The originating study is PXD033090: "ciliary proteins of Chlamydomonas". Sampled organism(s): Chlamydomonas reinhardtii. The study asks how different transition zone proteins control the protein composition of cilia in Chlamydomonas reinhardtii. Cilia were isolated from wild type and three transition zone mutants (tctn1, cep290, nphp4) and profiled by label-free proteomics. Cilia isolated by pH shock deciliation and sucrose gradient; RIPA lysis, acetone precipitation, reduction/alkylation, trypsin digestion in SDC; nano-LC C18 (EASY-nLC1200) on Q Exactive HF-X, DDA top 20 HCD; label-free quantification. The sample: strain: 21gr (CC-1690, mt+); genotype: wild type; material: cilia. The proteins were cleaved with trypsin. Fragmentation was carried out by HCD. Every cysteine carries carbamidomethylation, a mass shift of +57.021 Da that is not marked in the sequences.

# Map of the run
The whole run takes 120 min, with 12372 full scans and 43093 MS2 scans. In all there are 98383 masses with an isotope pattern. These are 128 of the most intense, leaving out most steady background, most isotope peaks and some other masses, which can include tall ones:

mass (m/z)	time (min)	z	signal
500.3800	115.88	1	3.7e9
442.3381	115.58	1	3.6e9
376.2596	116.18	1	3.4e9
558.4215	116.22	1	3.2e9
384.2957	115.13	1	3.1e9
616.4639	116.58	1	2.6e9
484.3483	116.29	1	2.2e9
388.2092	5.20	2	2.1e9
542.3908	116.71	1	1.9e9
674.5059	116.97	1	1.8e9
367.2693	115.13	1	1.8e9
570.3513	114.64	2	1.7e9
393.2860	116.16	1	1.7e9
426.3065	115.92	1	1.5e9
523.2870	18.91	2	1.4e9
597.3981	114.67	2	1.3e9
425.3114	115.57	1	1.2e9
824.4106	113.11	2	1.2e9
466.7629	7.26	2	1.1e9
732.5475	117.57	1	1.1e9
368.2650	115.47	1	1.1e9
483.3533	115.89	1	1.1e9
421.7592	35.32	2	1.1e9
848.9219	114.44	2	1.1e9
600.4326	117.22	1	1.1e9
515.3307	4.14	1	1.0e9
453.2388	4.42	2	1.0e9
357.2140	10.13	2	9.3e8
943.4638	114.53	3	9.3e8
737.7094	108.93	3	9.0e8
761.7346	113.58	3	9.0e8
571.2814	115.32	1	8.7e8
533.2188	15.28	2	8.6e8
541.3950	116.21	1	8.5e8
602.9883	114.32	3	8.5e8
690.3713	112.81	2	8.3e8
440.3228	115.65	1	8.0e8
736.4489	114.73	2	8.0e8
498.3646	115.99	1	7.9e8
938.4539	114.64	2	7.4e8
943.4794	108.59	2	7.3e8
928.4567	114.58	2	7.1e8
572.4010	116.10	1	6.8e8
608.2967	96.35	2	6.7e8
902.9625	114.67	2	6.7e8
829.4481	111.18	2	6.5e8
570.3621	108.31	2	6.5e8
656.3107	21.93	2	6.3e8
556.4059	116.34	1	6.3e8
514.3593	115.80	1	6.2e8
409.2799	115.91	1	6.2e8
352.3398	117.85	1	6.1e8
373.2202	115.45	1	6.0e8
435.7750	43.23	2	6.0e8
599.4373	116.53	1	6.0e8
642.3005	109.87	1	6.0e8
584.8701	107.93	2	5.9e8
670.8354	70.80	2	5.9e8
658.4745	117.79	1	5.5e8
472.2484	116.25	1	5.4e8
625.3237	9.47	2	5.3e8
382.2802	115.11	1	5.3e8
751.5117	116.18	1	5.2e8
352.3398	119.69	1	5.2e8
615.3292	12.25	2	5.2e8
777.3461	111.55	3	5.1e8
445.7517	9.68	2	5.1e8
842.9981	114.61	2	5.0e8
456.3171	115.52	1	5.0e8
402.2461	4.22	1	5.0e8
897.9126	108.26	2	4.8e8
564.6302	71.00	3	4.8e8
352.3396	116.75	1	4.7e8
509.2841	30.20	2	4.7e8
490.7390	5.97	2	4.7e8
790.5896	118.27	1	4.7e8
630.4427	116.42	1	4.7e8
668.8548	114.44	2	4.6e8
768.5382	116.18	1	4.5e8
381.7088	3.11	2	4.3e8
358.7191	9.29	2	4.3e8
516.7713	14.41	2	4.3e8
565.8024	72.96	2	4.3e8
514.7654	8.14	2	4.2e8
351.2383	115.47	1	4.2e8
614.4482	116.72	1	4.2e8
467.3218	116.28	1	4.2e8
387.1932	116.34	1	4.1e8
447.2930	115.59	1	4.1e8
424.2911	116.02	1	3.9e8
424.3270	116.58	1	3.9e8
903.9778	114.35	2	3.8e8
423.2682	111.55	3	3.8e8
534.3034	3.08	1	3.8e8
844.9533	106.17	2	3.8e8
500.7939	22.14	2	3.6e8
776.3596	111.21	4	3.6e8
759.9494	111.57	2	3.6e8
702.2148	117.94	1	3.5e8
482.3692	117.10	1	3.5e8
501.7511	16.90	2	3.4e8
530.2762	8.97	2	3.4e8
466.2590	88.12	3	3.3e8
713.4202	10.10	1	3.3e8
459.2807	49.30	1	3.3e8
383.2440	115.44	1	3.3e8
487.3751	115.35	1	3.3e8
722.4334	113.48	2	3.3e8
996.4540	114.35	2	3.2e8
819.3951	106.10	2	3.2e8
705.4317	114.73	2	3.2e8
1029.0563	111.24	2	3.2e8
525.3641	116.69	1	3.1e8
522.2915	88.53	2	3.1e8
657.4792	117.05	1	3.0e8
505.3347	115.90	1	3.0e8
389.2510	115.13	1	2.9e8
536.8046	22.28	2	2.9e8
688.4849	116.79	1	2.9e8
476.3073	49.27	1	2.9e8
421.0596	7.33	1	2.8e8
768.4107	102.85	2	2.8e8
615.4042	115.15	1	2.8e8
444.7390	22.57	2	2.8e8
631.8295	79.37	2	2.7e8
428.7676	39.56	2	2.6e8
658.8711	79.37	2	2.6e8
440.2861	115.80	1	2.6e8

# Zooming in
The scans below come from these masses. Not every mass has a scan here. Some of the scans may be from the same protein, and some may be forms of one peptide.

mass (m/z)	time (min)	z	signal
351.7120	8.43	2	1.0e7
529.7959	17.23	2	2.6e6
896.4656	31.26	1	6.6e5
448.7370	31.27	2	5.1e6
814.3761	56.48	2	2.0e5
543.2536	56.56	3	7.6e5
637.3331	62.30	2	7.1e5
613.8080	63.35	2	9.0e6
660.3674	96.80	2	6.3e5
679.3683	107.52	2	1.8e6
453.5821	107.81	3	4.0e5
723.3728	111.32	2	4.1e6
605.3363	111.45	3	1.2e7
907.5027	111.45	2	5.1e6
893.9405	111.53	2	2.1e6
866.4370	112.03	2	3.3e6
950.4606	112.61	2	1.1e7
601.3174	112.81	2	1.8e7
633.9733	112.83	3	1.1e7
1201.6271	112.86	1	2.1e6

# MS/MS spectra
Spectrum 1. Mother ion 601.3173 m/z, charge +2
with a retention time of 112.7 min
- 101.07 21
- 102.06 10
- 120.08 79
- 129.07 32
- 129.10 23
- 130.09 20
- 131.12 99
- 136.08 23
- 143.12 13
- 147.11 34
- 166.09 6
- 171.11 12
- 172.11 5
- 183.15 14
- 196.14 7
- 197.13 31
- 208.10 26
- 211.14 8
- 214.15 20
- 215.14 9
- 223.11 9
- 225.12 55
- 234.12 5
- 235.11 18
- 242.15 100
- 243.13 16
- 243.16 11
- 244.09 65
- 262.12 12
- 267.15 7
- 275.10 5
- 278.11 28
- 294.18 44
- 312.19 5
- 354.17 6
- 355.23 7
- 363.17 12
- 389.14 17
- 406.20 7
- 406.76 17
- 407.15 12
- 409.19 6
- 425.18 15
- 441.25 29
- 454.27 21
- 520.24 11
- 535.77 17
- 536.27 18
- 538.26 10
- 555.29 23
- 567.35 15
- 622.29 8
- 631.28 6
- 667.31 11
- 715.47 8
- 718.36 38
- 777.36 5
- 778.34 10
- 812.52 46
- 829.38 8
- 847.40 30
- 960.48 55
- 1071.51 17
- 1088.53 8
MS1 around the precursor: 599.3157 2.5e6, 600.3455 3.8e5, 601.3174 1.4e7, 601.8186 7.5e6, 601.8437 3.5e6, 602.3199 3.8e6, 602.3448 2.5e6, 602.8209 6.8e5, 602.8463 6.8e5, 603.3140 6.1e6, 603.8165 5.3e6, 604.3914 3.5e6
Call: IQLEYNFFK
Estimated probability: 0.99
From: Calcium-transporting ATPase (CHLRE_02g145100v5, A0A2K3E3U6)
Ions assigned: 101.07 immonium Q, 102.06 immonium E, 120.08 immonium F, 129.10 y1-H2O+, 130.09 y1-NH3+, 136.08 immonium Y, 147.11 y1+, 214.15 a2+, 225.12 b2-NH3+, 234.12 int. NF-CO, 242.15 b2+, 262.12 int. NF, 278.11 int. YN, 294.18 y2+, 355.23 b3+, 406.20 int. LEY, 409.19 int. NFF, 425.18 int. YNF, 441.25 y3+, 520.24 int. LEYN, 535.77 y8-H2O++, 536.27 y8-H2O++ iso1, 538.26 y4-NH3+, 555.29 y4+, 718.36 y5+, 829.38 y6-H2O+, 847.40 y6+, 960.48 y7+, 1071.51 y8-NH3+

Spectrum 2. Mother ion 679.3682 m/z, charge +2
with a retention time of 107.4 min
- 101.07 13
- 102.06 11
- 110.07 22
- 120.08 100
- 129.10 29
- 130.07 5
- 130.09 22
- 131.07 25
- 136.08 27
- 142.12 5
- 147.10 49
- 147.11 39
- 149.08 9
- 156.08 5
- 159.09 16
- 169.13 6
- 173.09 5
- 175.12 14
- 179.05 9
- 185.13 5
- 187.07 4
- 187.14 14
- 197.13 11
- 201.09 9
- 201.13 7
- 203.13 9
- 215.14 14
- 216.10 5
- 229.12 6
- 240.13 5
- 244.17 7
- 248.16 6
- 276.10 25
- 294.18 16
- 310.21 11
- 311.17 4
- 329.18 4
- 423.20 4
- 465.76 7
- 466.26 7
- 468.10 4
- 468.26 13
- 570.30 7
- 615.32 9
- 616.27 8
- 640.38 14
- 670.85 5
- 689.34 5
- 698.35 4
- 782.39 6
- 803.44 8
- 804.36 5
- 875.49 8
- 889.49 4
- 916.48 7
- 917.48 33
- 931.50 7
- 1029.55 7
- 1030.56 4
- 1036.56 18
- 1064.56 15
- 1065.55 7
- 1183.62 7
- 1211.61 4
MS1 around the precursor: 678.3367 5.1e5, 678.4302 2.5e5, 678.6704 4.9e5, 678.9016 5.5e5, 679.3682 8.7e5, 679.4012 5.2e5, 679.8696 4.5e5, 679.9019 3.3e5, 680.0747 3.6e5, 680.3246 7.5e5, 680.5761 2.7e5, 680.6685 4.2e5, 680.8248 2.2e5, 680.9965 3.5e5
Call: RIQLEYNFFK
Estimated probability: 0.99
From: Calcium-transporting ATPase (CHLRE_02g145100v5, A0A2K3E3U6)
Ions assigned: 101.07 immonium Q, 102.06 immonium E, 120.08 immonium F, 129.10 y1-H2O+, 130.09 y1-NH3+, 136.08 immonium Y, 147.11 y1+, 294.18 y2+, 640.38 b5+, 670.85 p-NH3++, 803.44 b6+, 889.49 a7+, 917.48 b7+, 1036.56 a8+, 1064.56 b8+, 1183.62 y9-H2O+, 1211.61 b9+

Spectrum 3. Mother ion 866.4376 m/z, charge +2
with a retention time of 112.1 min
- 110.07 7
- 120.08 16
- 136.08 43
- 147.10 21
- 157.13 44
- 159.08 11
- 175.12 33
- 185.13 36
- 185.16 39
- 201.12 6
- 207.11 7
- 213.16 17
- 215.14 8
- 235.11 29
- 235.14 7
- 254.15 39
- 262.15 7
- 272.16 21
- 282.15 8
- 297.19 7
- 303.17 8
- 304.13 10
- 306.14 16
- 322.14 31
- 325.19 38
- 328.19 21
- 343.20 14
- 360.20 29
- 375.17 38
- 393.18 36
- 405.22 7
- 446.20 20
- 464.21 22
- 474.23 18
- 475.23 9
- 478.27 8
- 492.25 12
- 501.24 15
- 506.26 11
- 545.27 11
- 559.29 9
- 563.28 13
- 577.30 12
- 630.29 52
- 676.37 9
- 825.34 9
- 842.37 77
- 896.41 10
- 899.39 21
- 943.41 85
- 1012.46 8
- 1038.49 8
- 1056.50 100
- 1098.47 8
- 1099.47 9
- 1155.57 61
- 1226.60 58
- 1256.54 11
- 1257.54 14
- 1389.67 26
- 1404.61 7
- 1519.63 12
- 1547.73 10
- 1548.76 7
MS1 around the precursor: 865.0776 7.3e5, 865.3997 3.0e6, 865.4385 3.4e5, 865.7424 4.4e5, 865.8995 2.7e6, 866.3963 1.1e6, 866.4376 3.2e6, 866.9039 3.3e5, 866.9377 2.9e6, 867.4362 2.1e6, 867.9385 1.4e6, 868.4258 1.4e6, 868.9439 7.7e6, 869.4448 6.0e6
Call: AISAYAVLTPDEYYR
Estimated probability: 0.99
From: Calcium-transporting ATPase (CHLRE_02g145100v5, A0A2K3E3U6)
Ions assigned: 136.08 immonium Y, 157.13 a2+, 159.08 int. SA, 175.12 y1+, 185.13 b2+, 185.16 int. VL-CO, 201.12 int. IS, 207.11 int. AY-CO, 213.16 int. VL, 215.14 int. LT, 235.11 int. AY, 254.15 b3-H2O+, 272.16 b3+, 304.13 int. SAY-H2O, 306.14 int. AYA, 322.14 int. SAY, 325.19 b4-H2O+, 343.20 b4+, 393.18 int. SAYA, 405.22 int. AYAV, 478.27 a5+, 501.24 y3+, 506.26 b5+, 559.29 b6-H2O+, 577.30 b6+, 630.29 y4+, 676.37 b7+, 825.34 y6-NH3+, 842.37 y6+, 943.41 y7+, 1038.49 y8-H2O+, 1056.50 y8+, 1155.57 y9+, 1226.60 y10+, 1389.67 y11+, 1547.73 y13+

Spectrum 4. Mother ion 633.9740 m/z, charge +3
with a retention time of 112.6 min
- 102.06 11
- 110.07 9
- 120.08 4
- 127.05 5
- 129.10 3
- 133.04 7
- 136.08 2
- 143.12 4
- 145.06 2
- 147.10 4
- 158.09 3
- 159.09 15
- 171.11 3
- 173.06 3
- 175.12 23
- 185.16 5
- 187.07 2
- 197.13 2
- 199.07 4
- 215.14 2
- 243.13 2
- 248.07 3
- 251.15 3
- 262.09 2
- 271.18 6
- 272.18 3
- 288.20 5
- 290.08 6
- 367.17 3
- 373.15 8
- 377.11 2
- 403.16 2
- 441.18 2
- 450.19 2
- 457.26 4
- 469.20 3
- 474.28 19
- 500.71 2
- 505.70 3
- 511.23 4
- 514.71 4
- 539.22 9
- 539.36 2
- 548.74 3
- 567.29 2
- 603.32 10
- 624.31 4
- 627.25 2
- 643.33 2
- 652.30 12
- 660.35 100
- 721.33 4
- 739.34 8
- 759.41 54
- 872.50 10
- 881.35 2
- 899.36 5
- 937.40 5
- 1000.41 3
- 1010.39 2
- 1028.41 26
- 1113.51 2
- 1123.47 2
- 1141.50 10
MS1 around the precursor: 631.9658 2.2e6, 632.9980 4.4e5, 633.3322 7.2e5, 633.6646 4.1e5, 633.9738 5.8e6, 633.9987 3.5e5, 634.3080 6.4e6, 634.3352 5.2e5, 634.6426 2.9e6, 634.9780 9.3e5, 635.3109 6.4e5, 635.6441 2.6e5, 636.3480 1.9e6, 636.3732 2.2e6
Call: GDTQHLSCELVGEWLR
Estimated probability: 0.99
From: Calcium-transporting ATPase (CHLRE_02g145100v5, A0A2K3E3U6)
Ions assigned: 102.06 immonium E, 110.07 immonium H, 133.04 immonium C(cam), 145.06 a2+, 158.09 y1-NH3+, 159.09 immonium W, 173.06 b2+, 175.12 y1+, 187.07 int. GE, 215.14 int. EL-CO, 243.13 int. EL, 248.07 int. SC, 251.15 int. HL, 262.09 int. CE-CO, 271.18 y2-NH3+, 288.20 y2+, 290.08 int. CE, 367.17 int. TQH, 373.15 int. GEW, 377.11 int. SCE, 403.16 int. CEL, 441.18 b8-H2O++, 450.19 b8++, 457.26 y3-NH3+, 474.28 y3+, 505.70 b9-H2O++, 511.23 a5+, 514.71 b9++, 539.22 b5+, 603.32 y4+, 624.31 a6+, 643.33 y5-NH3+, 652.30 b6+, 660.35 y5+, 721.33 b7-H2O+, 739.34 b7+, 759.41 y6+, 872.50 y7+, 881.35 b8-H2O+, 899.36 b8+, 1000.41 a9+, 1010.39 b9-H2O+, 1028.41 b9+, 1113.51 a10+, 1123.47 b10-H2O+, 1141.50 b10+

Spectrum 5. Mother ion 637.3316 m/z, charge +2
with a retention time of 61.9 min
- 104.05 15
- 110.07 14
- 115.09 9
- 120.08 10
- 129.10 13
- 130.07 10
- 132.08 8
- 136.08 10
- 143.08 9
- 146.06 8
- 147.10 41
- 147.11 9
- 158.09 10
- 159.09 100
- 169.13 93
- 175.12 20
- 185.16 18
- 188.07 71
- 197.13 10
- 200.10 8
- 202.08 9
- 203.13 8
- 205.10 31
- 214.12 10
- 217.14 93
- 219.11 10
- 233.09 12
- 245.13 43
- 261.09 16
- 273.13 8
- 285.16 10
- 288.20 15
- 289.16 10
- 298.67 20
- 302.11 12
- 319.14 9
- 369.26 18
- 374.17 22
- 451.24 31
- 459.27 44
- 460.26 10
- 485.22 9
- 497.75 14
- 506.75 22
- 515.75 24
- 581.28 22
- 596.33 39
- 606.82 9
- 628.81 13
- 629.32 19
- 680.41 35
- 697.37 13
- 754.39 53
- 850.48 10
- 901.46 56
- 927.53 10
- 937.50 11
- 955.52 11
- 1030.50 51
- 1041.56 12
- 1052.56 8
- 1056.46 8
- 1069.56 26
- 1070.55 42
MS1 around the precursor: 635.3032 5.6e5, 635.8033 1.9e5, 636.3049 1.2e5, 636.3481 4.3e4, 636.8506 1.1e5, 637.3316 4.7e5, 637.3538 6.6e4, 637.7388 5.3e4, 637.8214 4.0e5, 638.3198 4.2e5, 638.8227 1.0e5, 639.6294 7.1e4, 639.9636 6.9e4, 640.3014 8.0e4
Call: LVRPVDTSSNW
Estimated probability: 0.70
From: Calcium-transporting ATPase (CHLRE_02g145100v5, A0A2K3E3U6), if the peptide is right
Ions assigned: 159.09 immonium W, 185.16 a2+, 205.10 y1+, 302.11 y2-NH3+, 319.14 y2+, 369.26 b3+, 628.81 p-NH3++, 629.32 p-NH3++ iso1, 680.41 b6+, 850.48 b8-H2O+, 927.53 a9+, 937.50 b9-H2O+, 955.52 b9+, 1069.56 b10+

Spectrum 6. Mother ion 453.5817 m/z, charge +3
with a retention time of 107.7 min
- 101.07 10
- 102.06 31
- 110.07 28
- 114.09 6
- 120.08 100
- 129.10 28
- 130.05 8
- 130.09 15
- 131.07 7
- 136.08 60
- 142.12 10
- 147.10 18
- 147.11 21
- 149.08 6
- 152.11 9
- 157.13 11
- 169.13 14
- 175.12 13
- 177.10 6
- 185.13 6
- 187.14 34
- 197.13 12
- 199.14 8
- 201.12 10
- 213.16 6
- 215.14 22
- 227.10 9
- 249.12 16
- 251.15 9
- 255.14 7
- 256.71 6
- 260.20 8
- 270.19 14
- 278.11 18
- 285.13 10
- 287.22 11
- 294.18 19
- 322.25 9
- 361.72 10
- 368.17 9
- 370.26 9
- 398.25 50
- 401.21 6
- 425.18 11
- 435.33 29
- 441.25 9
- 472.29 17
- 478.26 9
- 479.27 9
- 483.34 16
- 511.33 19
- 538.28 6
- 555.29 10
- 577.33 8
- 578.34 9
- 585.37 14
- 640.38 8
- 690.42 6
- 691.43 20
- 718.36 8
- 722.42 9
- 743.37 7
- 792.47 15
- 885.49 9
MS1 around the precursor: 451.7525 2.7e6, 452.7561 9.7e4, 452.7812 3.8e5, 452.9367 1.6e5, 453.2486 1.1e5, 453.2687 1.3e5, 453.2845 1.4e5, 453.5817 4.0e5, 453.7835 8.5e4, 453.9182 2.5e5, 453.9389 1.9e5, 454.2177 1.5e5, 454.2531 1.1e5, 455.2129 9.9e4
Call: RIQLEYNFFK via the M+1 peak
Estimated probability: 0.99
From: Calcium-transporting ATPase (CHLRE_02g145100v5, A0A2K3E3U6)
Ions assigned: 101.07 immonium Q, 102.06 immonium E, 120.08 immonium F, 129.10 y1-H2O+, 130.09 y1-NH3+, 136.08 immonium Y, 147.11 y1+, 270.19 b2+, 294.18 y2+, 370.26 a3+, 398.25 b3+, 401.21 y9+++, 425.18 int. YNF, 441.25 y3+, 483.34 a4+, 511.33 b4+, 555.29 y4+, 640.38 b5+, 718.36 y5+

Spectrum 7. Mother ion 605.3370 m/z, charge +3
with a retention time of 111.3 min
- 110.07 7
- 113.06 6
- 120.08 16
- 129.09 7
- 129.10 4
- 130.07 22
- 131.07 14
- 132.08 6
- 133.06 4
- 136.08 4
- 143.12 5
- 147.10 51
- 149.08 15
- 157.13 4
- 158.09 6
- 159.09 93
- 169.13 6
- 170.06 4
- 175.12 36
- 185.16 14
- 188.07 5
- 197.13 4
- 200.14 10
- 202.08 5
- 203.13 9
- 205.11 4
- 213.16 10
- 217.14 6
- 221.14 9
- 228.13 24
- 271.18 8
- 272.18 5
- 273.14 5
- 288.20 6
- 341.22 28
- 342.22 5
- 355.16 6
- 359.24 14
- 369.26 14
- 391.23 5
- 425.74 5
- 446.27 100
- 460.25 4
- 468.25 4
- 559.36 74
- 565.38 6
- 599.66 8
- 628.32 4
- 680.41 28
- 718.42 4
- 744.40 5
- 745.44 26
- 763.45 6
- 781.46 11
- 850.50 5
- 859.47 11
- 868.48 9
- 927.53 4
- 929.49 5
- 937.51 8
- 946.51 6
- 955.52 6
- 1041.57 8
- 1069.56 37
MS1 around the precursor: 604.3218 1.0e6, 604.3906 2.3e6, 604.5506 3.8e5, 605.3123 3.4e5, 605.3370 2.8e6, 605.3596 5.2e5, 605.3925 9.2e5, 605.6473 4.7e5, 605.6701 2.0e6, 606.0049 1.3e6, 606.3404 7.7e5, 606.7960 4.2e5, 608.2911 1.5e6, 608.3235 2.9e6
Call: LVRPVDTSSNWLSALR
Estimated probability: 0.99
From: Calcium-transporting ATPase (CHLRE_02g145100v5, A0A2K3E3U6)
Ions assigned: 158.09 y1-NH3+, 159.09 immonium W, 169.13 int. PV-CO, 175.12 y1+, 185.16 a2+, 197.13 int. PV, 202.08 int. SN, 213.16 b2+, 271.18 y2-NH3+, 288.20 y2+, 342.22 y3-NH3+, 359.24 y3+, 369.26 b3+, 391.23 b7++, 425.74 b8-H2O++, 446.27 y4+, 468.25 int. RPVD, 559.36 y5+, 565.38 b5+, 599.66 p-NH3+++, 628.32 b11++, 680.41 b6+, 745.44 y6+, 763.45 b7-H2O+, 781.46 b7+, 859.47 y7+, 868.48 b8+, 927.53 a9+, 929.49 y8-NH3+, 937.51 b9-H2O+, 946.51 y8+, 955.52 b9+, 1041.57 a10+, 1069.56 b10+

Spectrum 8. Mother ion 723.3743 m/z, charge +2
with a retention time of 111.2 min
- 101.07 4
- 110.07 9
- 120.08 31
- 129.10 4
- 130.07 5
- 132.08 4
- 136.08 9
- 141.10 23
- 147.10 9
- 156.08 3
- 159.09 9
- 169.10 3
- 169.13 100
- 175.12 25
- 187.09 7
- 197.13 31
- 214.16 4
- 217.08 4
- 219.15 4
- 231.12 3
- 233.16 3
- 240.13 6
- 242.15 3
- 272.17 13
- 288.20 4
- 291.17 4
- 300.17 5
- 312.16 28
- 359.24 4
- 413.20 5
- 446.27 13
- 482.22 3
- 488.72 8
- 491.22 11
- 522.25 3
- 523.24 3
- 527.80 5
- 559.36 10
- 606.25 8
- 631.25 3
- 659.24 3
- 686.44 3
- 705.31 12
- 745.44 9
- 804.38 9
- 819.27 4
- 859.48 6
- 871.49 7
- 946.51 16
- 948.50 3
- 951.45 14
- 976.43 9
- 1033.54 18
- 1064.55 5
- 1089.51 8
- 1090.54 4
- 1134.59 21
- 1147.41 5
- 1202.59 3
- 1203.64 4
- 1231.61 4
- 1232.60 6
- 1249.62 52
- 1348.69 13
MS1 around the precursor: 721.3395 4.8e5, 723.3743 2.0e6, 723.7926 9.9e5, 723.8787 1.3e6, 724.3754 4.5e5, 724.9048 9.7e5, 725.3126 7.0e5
Against scan 7, this peptide measures about 368.26 Da lighter. Recurring here: that scan's y1+, y2+, y3+, y4+, y5+, y6+, y7+ and y8+. Shifted by that mass: scan 7's b5+ to 197.13 (b2+ here), b6+ to 312.16 (b3+ here), b7+ to 413.20 (b4+ here).
Call: PVDTSSNWLSALR
Estimated probability: 0.99
From: Calcium-transporting ATPase (CHLRE_02g145100v5, A0A2K3E3U6)
Ions assigned: 159.09 immonium W, 169.13 a2+, 175.12 y1+, 197.13 b2+, 217.08 int. DT, 272.17 int. WL-CO, 288.20 y2+, 300.17 int. WL, 312.16 b3+, 359.24 y3+, 413.20 b4+, 446.27 y4+, 482.22 b5-H2O+, 559.36 y5+, 745.44 y6+, 859.48 y7+, 946.51 y8+, 1033.54 y9+, 1134.59 y10+, 1231.61 y11-H2O+, 1232.60 y11-NH3+, 1249.62 y11+, 1348.69 y12+

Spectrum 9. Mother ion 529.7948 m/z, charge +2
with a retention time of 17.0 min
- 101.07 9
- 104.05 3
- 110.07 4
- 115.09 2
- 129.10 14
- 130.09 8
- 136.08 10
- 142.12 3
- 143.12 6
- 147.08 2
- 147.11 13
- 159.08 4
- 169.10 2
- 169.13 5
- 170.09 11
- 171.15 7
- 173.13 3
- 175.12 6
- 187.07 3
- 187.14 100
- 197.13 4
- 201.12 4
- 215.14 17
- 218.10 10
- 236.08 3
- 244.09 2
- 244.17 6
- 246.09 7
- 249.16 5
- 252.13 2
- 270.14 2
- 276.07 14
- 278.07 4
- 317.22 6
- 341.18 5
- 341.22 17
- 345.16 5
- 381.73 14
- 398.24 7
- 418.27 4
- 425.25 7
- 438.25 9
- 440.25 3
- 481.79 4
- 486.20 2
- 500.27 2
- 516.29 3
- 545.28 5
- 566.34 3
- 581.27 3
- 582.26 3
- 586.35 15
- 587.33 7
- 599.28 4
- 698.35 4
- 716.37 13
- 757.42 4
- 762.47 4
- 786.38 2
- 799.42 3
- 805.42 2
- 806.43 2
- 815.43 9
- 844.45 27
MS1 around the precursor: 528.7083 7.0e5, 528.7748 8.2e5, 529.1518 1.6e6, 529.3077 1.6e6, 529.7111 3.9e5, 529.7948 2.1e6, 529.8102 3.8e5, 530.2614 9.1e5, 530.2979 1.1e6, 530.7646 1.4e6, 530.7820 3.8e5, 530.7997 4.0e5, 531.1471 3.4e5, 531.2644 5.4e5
Call: TLSGNPATAVK
Estimated probability: 0.99
From: Calcium-transporting ATPase (CHLRE_02g145100v5, A0A2K3E3U6)
Ions assigned: 129.10 y1-H2O+, 130.09 y1-NH3+, 147.11 y1+, 169.10 int. PA, 173.13 int. LS-CO, 187.14 a2+, 197.13 b2-H2O+, 201.12 int. LS, 215.14 b2+, 252.13 int. PAT-H2O, 270.14 int. PAT, 317.22 y3+, 341.18 b4-H2O+, 418.27 y4+, 440.25 int. PATAV, 586.35 y6+, 757.42 y8+, 844.45 y9+
Probable co-eluting peptide: NMVEAAAQAR (2+), giving 175.12 y1+, 246.09 b2+, 345.16 b3+, 516.29 y5+, 587.33 y6+, 716.37 y7+, 815.43 y8+

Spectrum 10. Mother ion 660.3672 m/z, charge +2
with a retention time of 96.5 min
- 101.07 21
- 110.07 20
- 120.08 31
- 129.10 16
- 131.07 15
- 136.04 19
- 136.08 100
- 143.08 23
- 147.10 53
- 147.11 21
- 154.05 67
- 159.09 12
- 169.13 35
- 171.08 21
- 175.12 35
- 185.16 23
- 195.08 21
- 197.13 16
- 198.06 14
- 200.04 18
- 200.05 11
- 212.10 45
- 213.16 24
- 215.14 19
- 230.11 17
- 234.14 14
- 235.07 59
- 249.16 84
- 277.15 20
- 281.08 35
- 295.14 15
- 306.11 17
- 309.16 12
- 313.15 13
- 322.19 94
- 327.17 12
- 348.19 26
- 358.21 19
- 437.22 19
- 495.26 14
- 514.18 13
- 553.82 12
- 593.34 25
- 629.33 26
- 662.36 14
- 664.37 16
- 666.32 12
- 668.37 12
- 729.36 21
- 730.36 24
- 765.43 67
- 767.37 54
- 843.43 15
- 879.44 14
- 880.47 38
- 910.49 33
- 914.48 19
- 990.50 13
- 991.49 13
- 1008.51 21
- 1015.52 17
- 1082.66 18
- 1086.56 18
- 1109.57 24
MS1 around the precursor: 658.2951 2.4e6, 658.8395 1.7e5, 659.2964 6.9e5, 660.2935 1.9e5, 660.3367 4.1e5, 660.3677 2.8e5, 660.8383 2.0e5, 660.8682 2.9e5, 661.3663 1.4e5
Call: not identified

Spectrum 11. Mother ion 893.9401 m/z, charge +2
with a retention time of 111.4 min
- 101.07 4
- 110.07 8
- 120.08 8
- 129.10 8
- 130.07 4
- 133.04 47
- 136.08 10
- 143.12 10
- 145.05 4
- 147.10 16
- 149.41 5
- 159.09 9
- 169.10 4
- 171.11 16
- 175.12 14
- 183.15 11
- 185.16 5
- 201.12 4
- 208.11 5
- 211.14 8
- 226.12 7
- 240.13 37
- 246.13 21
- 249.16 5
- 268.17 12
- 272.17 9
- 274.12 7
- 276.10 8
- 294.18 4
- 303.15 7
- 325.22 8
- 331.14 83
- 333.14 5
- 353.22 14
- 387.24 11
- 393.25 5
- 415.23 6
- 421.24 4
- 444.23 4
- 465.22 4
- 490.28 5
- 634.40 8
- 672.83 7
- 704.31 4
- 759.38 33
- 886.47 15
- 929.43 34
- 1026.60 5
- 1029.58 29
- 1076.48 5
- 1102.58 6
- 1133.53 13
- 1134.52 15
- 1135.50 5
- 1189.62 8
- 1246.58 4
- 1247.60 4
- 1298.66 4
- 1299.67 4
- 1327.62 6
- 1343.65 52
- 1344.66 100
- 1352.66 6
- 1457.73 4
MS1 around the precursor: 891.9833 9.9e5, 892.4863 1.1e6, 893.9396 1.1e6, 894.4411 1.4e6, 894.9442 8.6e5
Call: AVCIPLGFPQGTNCPR
Estimated probability: 0.99
From: Calcium-transporting ATPase (CHLRE_02g145100v5, A0A2K3E3U6)
Ions assigned: 101.07 immonium Q, 120.08 immonium F, 133.04 immonium C(cam), 143.12 a2+, 171.11 b2+, 175.12 y1+, 268.17 int. PLG, 272.17 y2+, 303.15 a3+, 331.14 b3+, 415.23 int. PLGF, 444.23 b4+, 465.22 y8++, 704.31 y6+, 929.43 y8+, 1076.48 y9+, 1133.53 y10+, 1134.52 y10+ iso1, 1246.58 y11+, 1343.65 y12+

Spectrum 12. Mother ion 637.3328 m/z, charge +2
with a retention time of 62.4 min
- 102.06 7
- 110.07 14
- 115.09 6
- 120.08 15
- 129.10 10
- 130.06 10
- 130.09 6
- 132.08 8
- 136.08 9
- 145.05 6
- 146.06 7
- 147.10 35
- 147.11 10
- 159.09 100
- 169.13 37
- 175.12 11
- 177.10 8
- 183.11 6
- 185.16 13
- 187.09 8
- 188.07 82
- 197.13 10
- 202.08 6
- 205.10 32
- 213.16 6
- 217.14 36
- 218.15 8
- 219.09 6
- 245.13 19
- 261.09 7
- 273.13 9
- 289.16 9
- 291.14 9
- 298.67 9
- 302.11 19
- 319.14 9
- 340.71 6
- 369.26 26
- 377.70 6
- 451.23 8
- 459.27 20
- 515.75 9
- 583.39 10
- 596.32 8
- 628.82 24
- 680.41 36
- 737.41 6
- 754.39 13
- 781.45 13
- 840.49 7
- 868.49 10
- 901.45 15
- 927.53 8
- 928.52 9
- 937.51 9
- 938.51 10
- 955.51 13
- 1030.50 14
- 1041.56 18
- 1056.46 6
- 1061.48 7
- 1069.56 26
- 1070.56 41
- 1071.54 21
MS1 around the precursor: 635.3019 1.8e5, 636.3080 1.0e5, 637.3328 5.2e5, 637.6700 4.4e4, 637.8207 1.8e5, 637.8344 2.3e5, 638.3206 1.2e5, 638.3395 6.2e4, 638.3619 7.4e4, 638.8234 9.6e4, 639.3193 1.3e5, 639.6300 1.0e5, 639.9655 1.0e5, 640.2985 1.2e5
Against scan 7, the neutral mass is about 540.34 Da lighter. Shared peaks include that scan's b2+, b3+, b6+, b7+, b8+, b9+ and b10+. Moved by the same mass: scan 7's y6+ to 205.10 (y1+ here), y7+ to 319.14 (y2+ here).
Call: LVRPVDTSSNW
Estimated probability: 0.99
From: Calcium-transporting ATPase (CHLRE_02g145100v5, A0A2K3E3U6)
Ions assigned: 159.09 immonium W, 185.16 a2+, 187.09 y1-H2O+, 205.10 y1+, 213.16 b2+, 302.11 y2-NH3+, 319.14 y2+, 340.71 b6++, 369.26 b3+, 628.82 p-NH3++, 680.41 b6+, 781.45 b7+, 840.49 a8+, 868.49 b8+, 937.51 b9-H2O+, 955.51 b9+, 1069.56 b10+

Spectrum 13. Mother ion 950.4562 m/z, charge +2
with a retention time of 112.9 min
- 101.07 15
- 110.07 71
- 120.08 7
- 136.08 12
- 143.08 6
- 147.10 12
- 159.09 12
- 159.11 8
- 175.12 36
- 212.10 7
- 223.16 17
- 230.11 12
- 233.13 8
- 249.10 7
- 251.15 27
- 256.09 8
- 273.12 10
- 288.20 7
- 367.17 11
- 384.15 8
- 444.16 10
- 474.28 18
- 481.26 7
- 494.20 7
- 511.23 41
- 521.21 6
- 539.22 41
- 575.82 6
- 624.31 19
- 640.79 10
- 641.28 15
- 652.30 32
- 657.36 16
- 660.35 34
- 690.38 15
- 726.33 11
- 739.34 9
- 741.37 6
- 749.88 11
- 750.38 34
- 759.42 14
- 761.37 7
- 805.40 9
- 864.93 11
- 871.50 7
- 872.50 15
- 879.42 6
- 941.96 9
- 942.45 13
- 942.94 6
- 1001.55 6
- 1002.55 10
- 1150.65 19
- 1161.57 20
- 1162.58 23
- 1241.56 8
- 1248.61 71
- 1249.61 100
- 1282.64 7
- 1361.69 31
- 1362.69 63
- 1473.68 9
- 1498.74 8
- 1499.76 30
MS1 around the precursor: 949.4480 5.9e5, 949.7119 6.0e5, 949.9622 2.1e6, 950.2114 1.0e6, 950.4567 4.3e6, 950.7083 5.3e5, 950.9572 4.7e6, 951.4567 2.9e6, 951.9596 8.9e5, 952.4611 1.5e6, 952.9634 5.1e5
The same neutral mass as scan 4, in a different charge state and at about the same time. Shared peaks include that scan's b6+, b7+, y1+, y2+, y3+, y5+, y6+ and y7+.
Call: GDTQHLSCELVGEWLR
Estimated probability: 0.99
From: Calcium-transporting ATPase (CHLRE_02g145100v5, A0A2K3E3U6)
Ions assigned: 101.07 immonium Q, 110.07 immonium H, 159.09 immonium W, 175.12 y1+, 212.10 int. TQ-H2O, 223.16 int. HL-CO, 230.11 int. TQ, 251.15 int. HL, 256.09 b3-H2O+, 288.20 y2+, 367.17 int. TQH, 384.15 b4-H2O+, 474.28 y3+, 511.23 a5+, 521.21 b5-H2O+, 539.22 b5+, 624.31 a6+, 640.79 b12-NH3++, 641.28 b12-NH3++ iso1, 652.30 b6+, 660.35 y5+, 739.34 b7+, 741.37 y12-NH3++, 749.88 y12++, 759.42 y6+, 805.40 y13-NH3++, 872.50 y7+, 1001.55 y8+, 1161.57 y9+, 1162.58 y9+ iso1, 1248.61 y10+, 1249.61 y10+ iso1, 1361.69 y11+, 1498.74 y12+

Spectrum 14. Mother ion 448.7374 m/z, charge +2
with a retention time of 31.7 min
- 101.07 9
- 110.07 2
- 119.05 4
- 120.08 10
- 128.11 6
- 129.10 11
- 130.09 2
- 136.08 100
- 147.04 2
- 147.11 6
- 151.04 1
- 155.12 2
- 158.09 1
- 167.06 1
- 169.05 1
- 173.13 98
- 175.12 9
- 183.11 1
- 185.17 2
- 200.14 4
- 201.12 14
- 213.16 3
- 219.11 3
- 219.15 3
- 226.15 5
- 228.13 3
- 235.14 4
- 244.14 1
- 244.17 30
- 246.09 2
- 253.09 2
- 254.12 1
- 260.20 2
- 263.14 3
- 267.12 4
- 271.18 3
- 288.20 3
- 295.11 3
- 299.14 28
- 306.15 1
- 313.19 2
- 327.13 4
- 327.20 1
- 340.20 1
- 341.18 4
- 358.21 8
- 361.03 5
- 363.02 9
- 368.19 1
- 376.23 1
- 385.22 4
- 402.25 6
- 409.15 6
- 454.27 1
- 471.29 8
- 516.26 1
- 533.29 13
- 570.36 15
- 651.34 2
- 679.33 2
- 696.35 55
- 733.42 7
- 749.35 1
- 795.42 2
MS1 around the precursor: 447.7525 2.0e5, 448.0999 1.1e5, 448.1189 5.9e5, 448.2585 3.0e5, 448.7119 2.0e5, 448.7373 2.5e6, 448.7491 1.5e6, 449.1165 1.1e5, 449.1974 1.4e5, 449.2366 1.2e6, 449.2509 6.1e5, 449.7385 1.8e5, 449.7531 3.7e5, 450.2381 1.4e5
Call: TVYMNIR
Estimated probability: 0.99
From: Calcium-transporting ATPase (CHLRE_02g145100v5, A0A2K3E3U6)
Ions assigned: 136.08 immonium Y, 158.09 y1-NH3+, 173.13 a2+, 175.12 y1+, 183.11 b2-H2O+, 200.14 int. NI-CO, 201.12 b2+, 228.13 int. NI, 235.14 int. VY-CO, 246.09 int. MN, 263.14 int. VY, 267.12 int. YM-CO, 271.18 y2-NH3+, 288.20 y2+, 295.11 int. YM, 385.22 y3-NH3+, 402.25 y3+, 409.15 int. YMN, 516.26 y4-NH3+, 533.29 y4+, 679.33 y5-NH3+, 696.35 y5+, 795.42 y6+
Probable co-eluting peptide: YYVLNPK (2+), giving 147.11 y1+, 244.17 y2+, 327.13 b2+, 358.21 y3+, 471.29 y4+, 570.36 y5+, 733.42 y6+

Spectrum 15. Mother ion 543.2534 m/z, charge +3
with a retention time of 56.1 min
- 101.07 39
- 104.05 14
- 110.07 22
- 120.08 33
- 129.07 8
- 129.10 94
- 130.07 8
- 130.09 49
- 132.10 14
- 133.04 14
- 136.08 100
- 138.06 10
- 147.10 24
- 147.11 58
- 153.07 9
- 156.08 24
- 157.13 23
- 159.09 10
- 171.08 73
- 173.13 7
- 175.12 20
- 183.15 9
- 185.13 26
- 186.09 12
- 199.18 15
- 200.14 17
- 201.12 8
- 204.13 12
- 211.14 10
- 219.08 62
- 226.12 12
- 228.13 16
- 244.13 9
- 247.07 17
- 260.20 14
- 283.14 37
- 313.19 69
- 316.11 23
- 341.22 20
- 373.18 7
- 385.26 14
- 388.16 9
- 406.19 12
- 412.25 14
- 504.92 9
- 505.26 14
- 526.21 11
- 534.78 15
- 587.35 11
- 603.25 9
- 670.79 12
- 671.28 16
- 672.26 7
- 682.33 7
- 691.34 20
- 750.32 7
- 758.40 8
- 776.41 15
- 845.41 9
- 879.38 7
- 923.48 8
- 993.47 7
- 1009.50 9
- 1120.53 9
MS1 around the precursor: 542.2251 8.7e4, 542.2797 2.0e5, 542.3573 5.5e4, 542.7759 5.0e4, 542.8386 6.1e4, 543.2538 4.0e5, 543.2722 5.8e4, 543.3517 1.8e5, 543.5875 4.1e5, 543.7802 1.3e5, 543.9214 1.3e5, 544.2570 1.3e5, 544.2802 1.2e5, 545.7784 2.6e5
Call: DMDKEWDREYLK
Estimated probability: 0.90
From: Calcium-transporting ATPase (CHLRE_02g145100v5, A0A2K3E3U6)
Ions assigned: 104.05 immonium M, 129.10 y1-H2O+, 130.09 y1-NH3+, 136.08 immonium Y, 147.11 y1+, 159.09 immonium W, 219.08 a2+, 247.07 b2+, 260.20 y2+, 406.19 int. EYL, 505.26 y7++, 603.25 b9++, 682.33 y10-H2O++, 691.34 y10++, 1009.50 y7+, 1120.53 y8-H2O+

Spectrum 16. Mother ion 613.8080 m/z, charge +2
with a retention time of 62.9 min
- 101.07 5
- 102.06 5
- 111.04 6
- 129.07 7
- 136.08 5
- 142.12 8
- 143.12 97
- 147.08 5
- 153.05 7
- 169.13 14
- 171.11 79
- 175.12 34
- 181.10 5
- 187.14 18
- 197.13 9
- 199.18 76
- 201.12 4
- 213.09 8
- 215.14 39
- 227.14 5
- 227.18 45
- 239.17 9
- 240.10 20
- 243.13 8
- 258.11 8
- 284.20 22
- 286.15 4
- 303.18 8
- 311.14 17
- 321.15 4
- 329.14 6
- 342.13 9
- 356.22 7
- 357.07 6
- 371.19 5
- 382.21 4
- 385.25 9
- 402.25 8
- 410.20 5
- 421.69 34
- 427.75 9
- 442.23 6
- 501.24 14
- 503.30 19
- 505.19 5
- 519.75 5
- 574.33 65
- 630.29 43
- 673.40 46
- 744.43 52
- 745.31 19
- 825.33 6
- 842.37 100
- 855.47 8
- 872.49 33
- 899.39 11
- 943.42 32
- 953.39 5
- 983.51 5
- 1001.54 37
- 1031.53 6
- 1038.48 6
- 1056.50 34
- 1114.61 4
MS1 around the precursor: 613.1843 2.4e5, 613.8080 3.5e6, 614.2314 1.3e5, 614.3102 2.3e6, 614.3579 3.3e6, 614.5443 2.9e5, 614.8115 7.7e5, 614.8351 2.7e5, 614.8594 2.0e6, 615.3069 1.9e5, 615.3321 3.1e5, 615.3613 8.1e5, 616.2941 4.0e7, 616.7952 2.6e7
Relative to scan 3, this peptide measures about 505.26 Da lighter. The peaks in common include scan 3's y1+, y3+, y4+, y6+, y7+ and y8+. Shifted by that mass: scan 3's b7+ to 171.11 (b2+ here).
Call: AVLTPDEYYR
Estimated probability: 0.99
From: Calcium-transporting ATPase (CHLRE_02g145100v5, A0A2K3E3U6)
Ions assigned: 102.06 immonium E, 136.08 immonium Y, 143.12 a2+, 171.11 b2+, 175.12 y1+, 187.14 int. LT-CO, 197.13 int. LT-H2O, 213.09 int. PD, 215.14 int. LT, 284.20 b3+, 321.15 y2-NH3+, 342.13 int. PDE, 385.25 b4+, 421.69 y6++, 501.24 y3+, 519.75 y8-H2O++, 630.29 y4+, 745.31 y5+, 825.33 y6-NH3+, 842.37 y6+, 943.42 y7+, 1056.50 y8+

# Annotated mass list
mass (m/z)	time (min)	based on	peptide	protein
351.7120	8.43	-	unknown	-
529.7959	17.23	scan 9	TLSGNPATAVK	Calcium-transporting ATPase (A0A2K3E3U6)
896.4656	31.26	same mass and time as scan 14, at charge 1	TVYMNIR	Calcium-transporting ATPase (A0A2K3E3U6)
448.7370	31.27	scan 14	TVYMNIR	Calcium-transporting ATPase (A0A2K3E3U6)
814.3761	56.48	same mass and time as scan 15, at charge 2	DMDKEWDREYLK	Calcium-transporting ATPase (A0A2K3E3U6)
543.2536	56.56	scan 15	DMDKEWDREYLK	Calcium-transporting ATPase (A0A2K3E3U6)
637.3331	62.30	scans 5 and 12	LVRPVDTSSNW	Calcium-transporting ATPase (A0A2K3E3U6)
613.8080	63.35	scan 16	AVLTPDEYYR	Calcium-transporting ATPase (A0A2K3E3U6)
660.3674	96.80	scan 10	unknown	-
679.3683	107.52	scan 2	RIQLEYNFFK	Calcium-transporting ATPase (A0A2K3E3U6)
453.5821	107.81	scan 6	RIQLEYNFFK via the M+1 peak	Calcium-transporting ATPase (A0A2K3E3U6)
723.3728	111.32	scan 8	PVDTSSNWLSALR	Calcium-transporting ATPase (A0A2K3E3U6)
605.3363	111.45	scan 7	LVRPVDTSSNWLSALR	Calcium-transporting ATPase (A0A2K3E3U6)
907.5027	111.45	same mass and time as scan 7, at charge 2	LVRPVDTSSNWLSALR	Calcium-transporting ATPase (A0A2K3E3U6)
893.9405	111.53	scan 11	AVCIPLGFPQGTNCPR	Calcium-transporting ATPase (A0A2K3E3U6)
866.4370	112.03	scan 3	AISAYAVLTPDEYYR	Calcium-transporting ATPase (A0A2K3E3U6)
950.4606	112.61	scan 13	GDTQHLSCELVGEWLR	Calcium-transporting ATPase (A0A2K3E3U6)
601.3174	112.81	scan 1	IQLEYNFFK	Calcium-transporting ATPase (A0A2K3E3U6)
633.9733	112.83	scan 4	GDTQHLSCELVGEWLR	Calcium-transporting ATPase (A0A2K3E3U6)
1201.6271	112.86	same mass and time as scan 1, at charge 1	IQLEYNFFK	Calcium-transporting ATPase (A0A2K3E3U6)

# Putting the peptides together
- Scans 1, 2, 3, 4, 6, 7, 8, 9, 11, 12, 13, 14, 15 and 16: 12 peptides of Calcium-transporting ATPase (CHLRE_02g145100v5, A0A2K3E3U6). These scans cover residues 733-739, 839-853, 885-900, 913-928, 938-949, 975-984, 1048-1063 and 1106-1116 of its 1184 residues. Scan 5 may belong here too.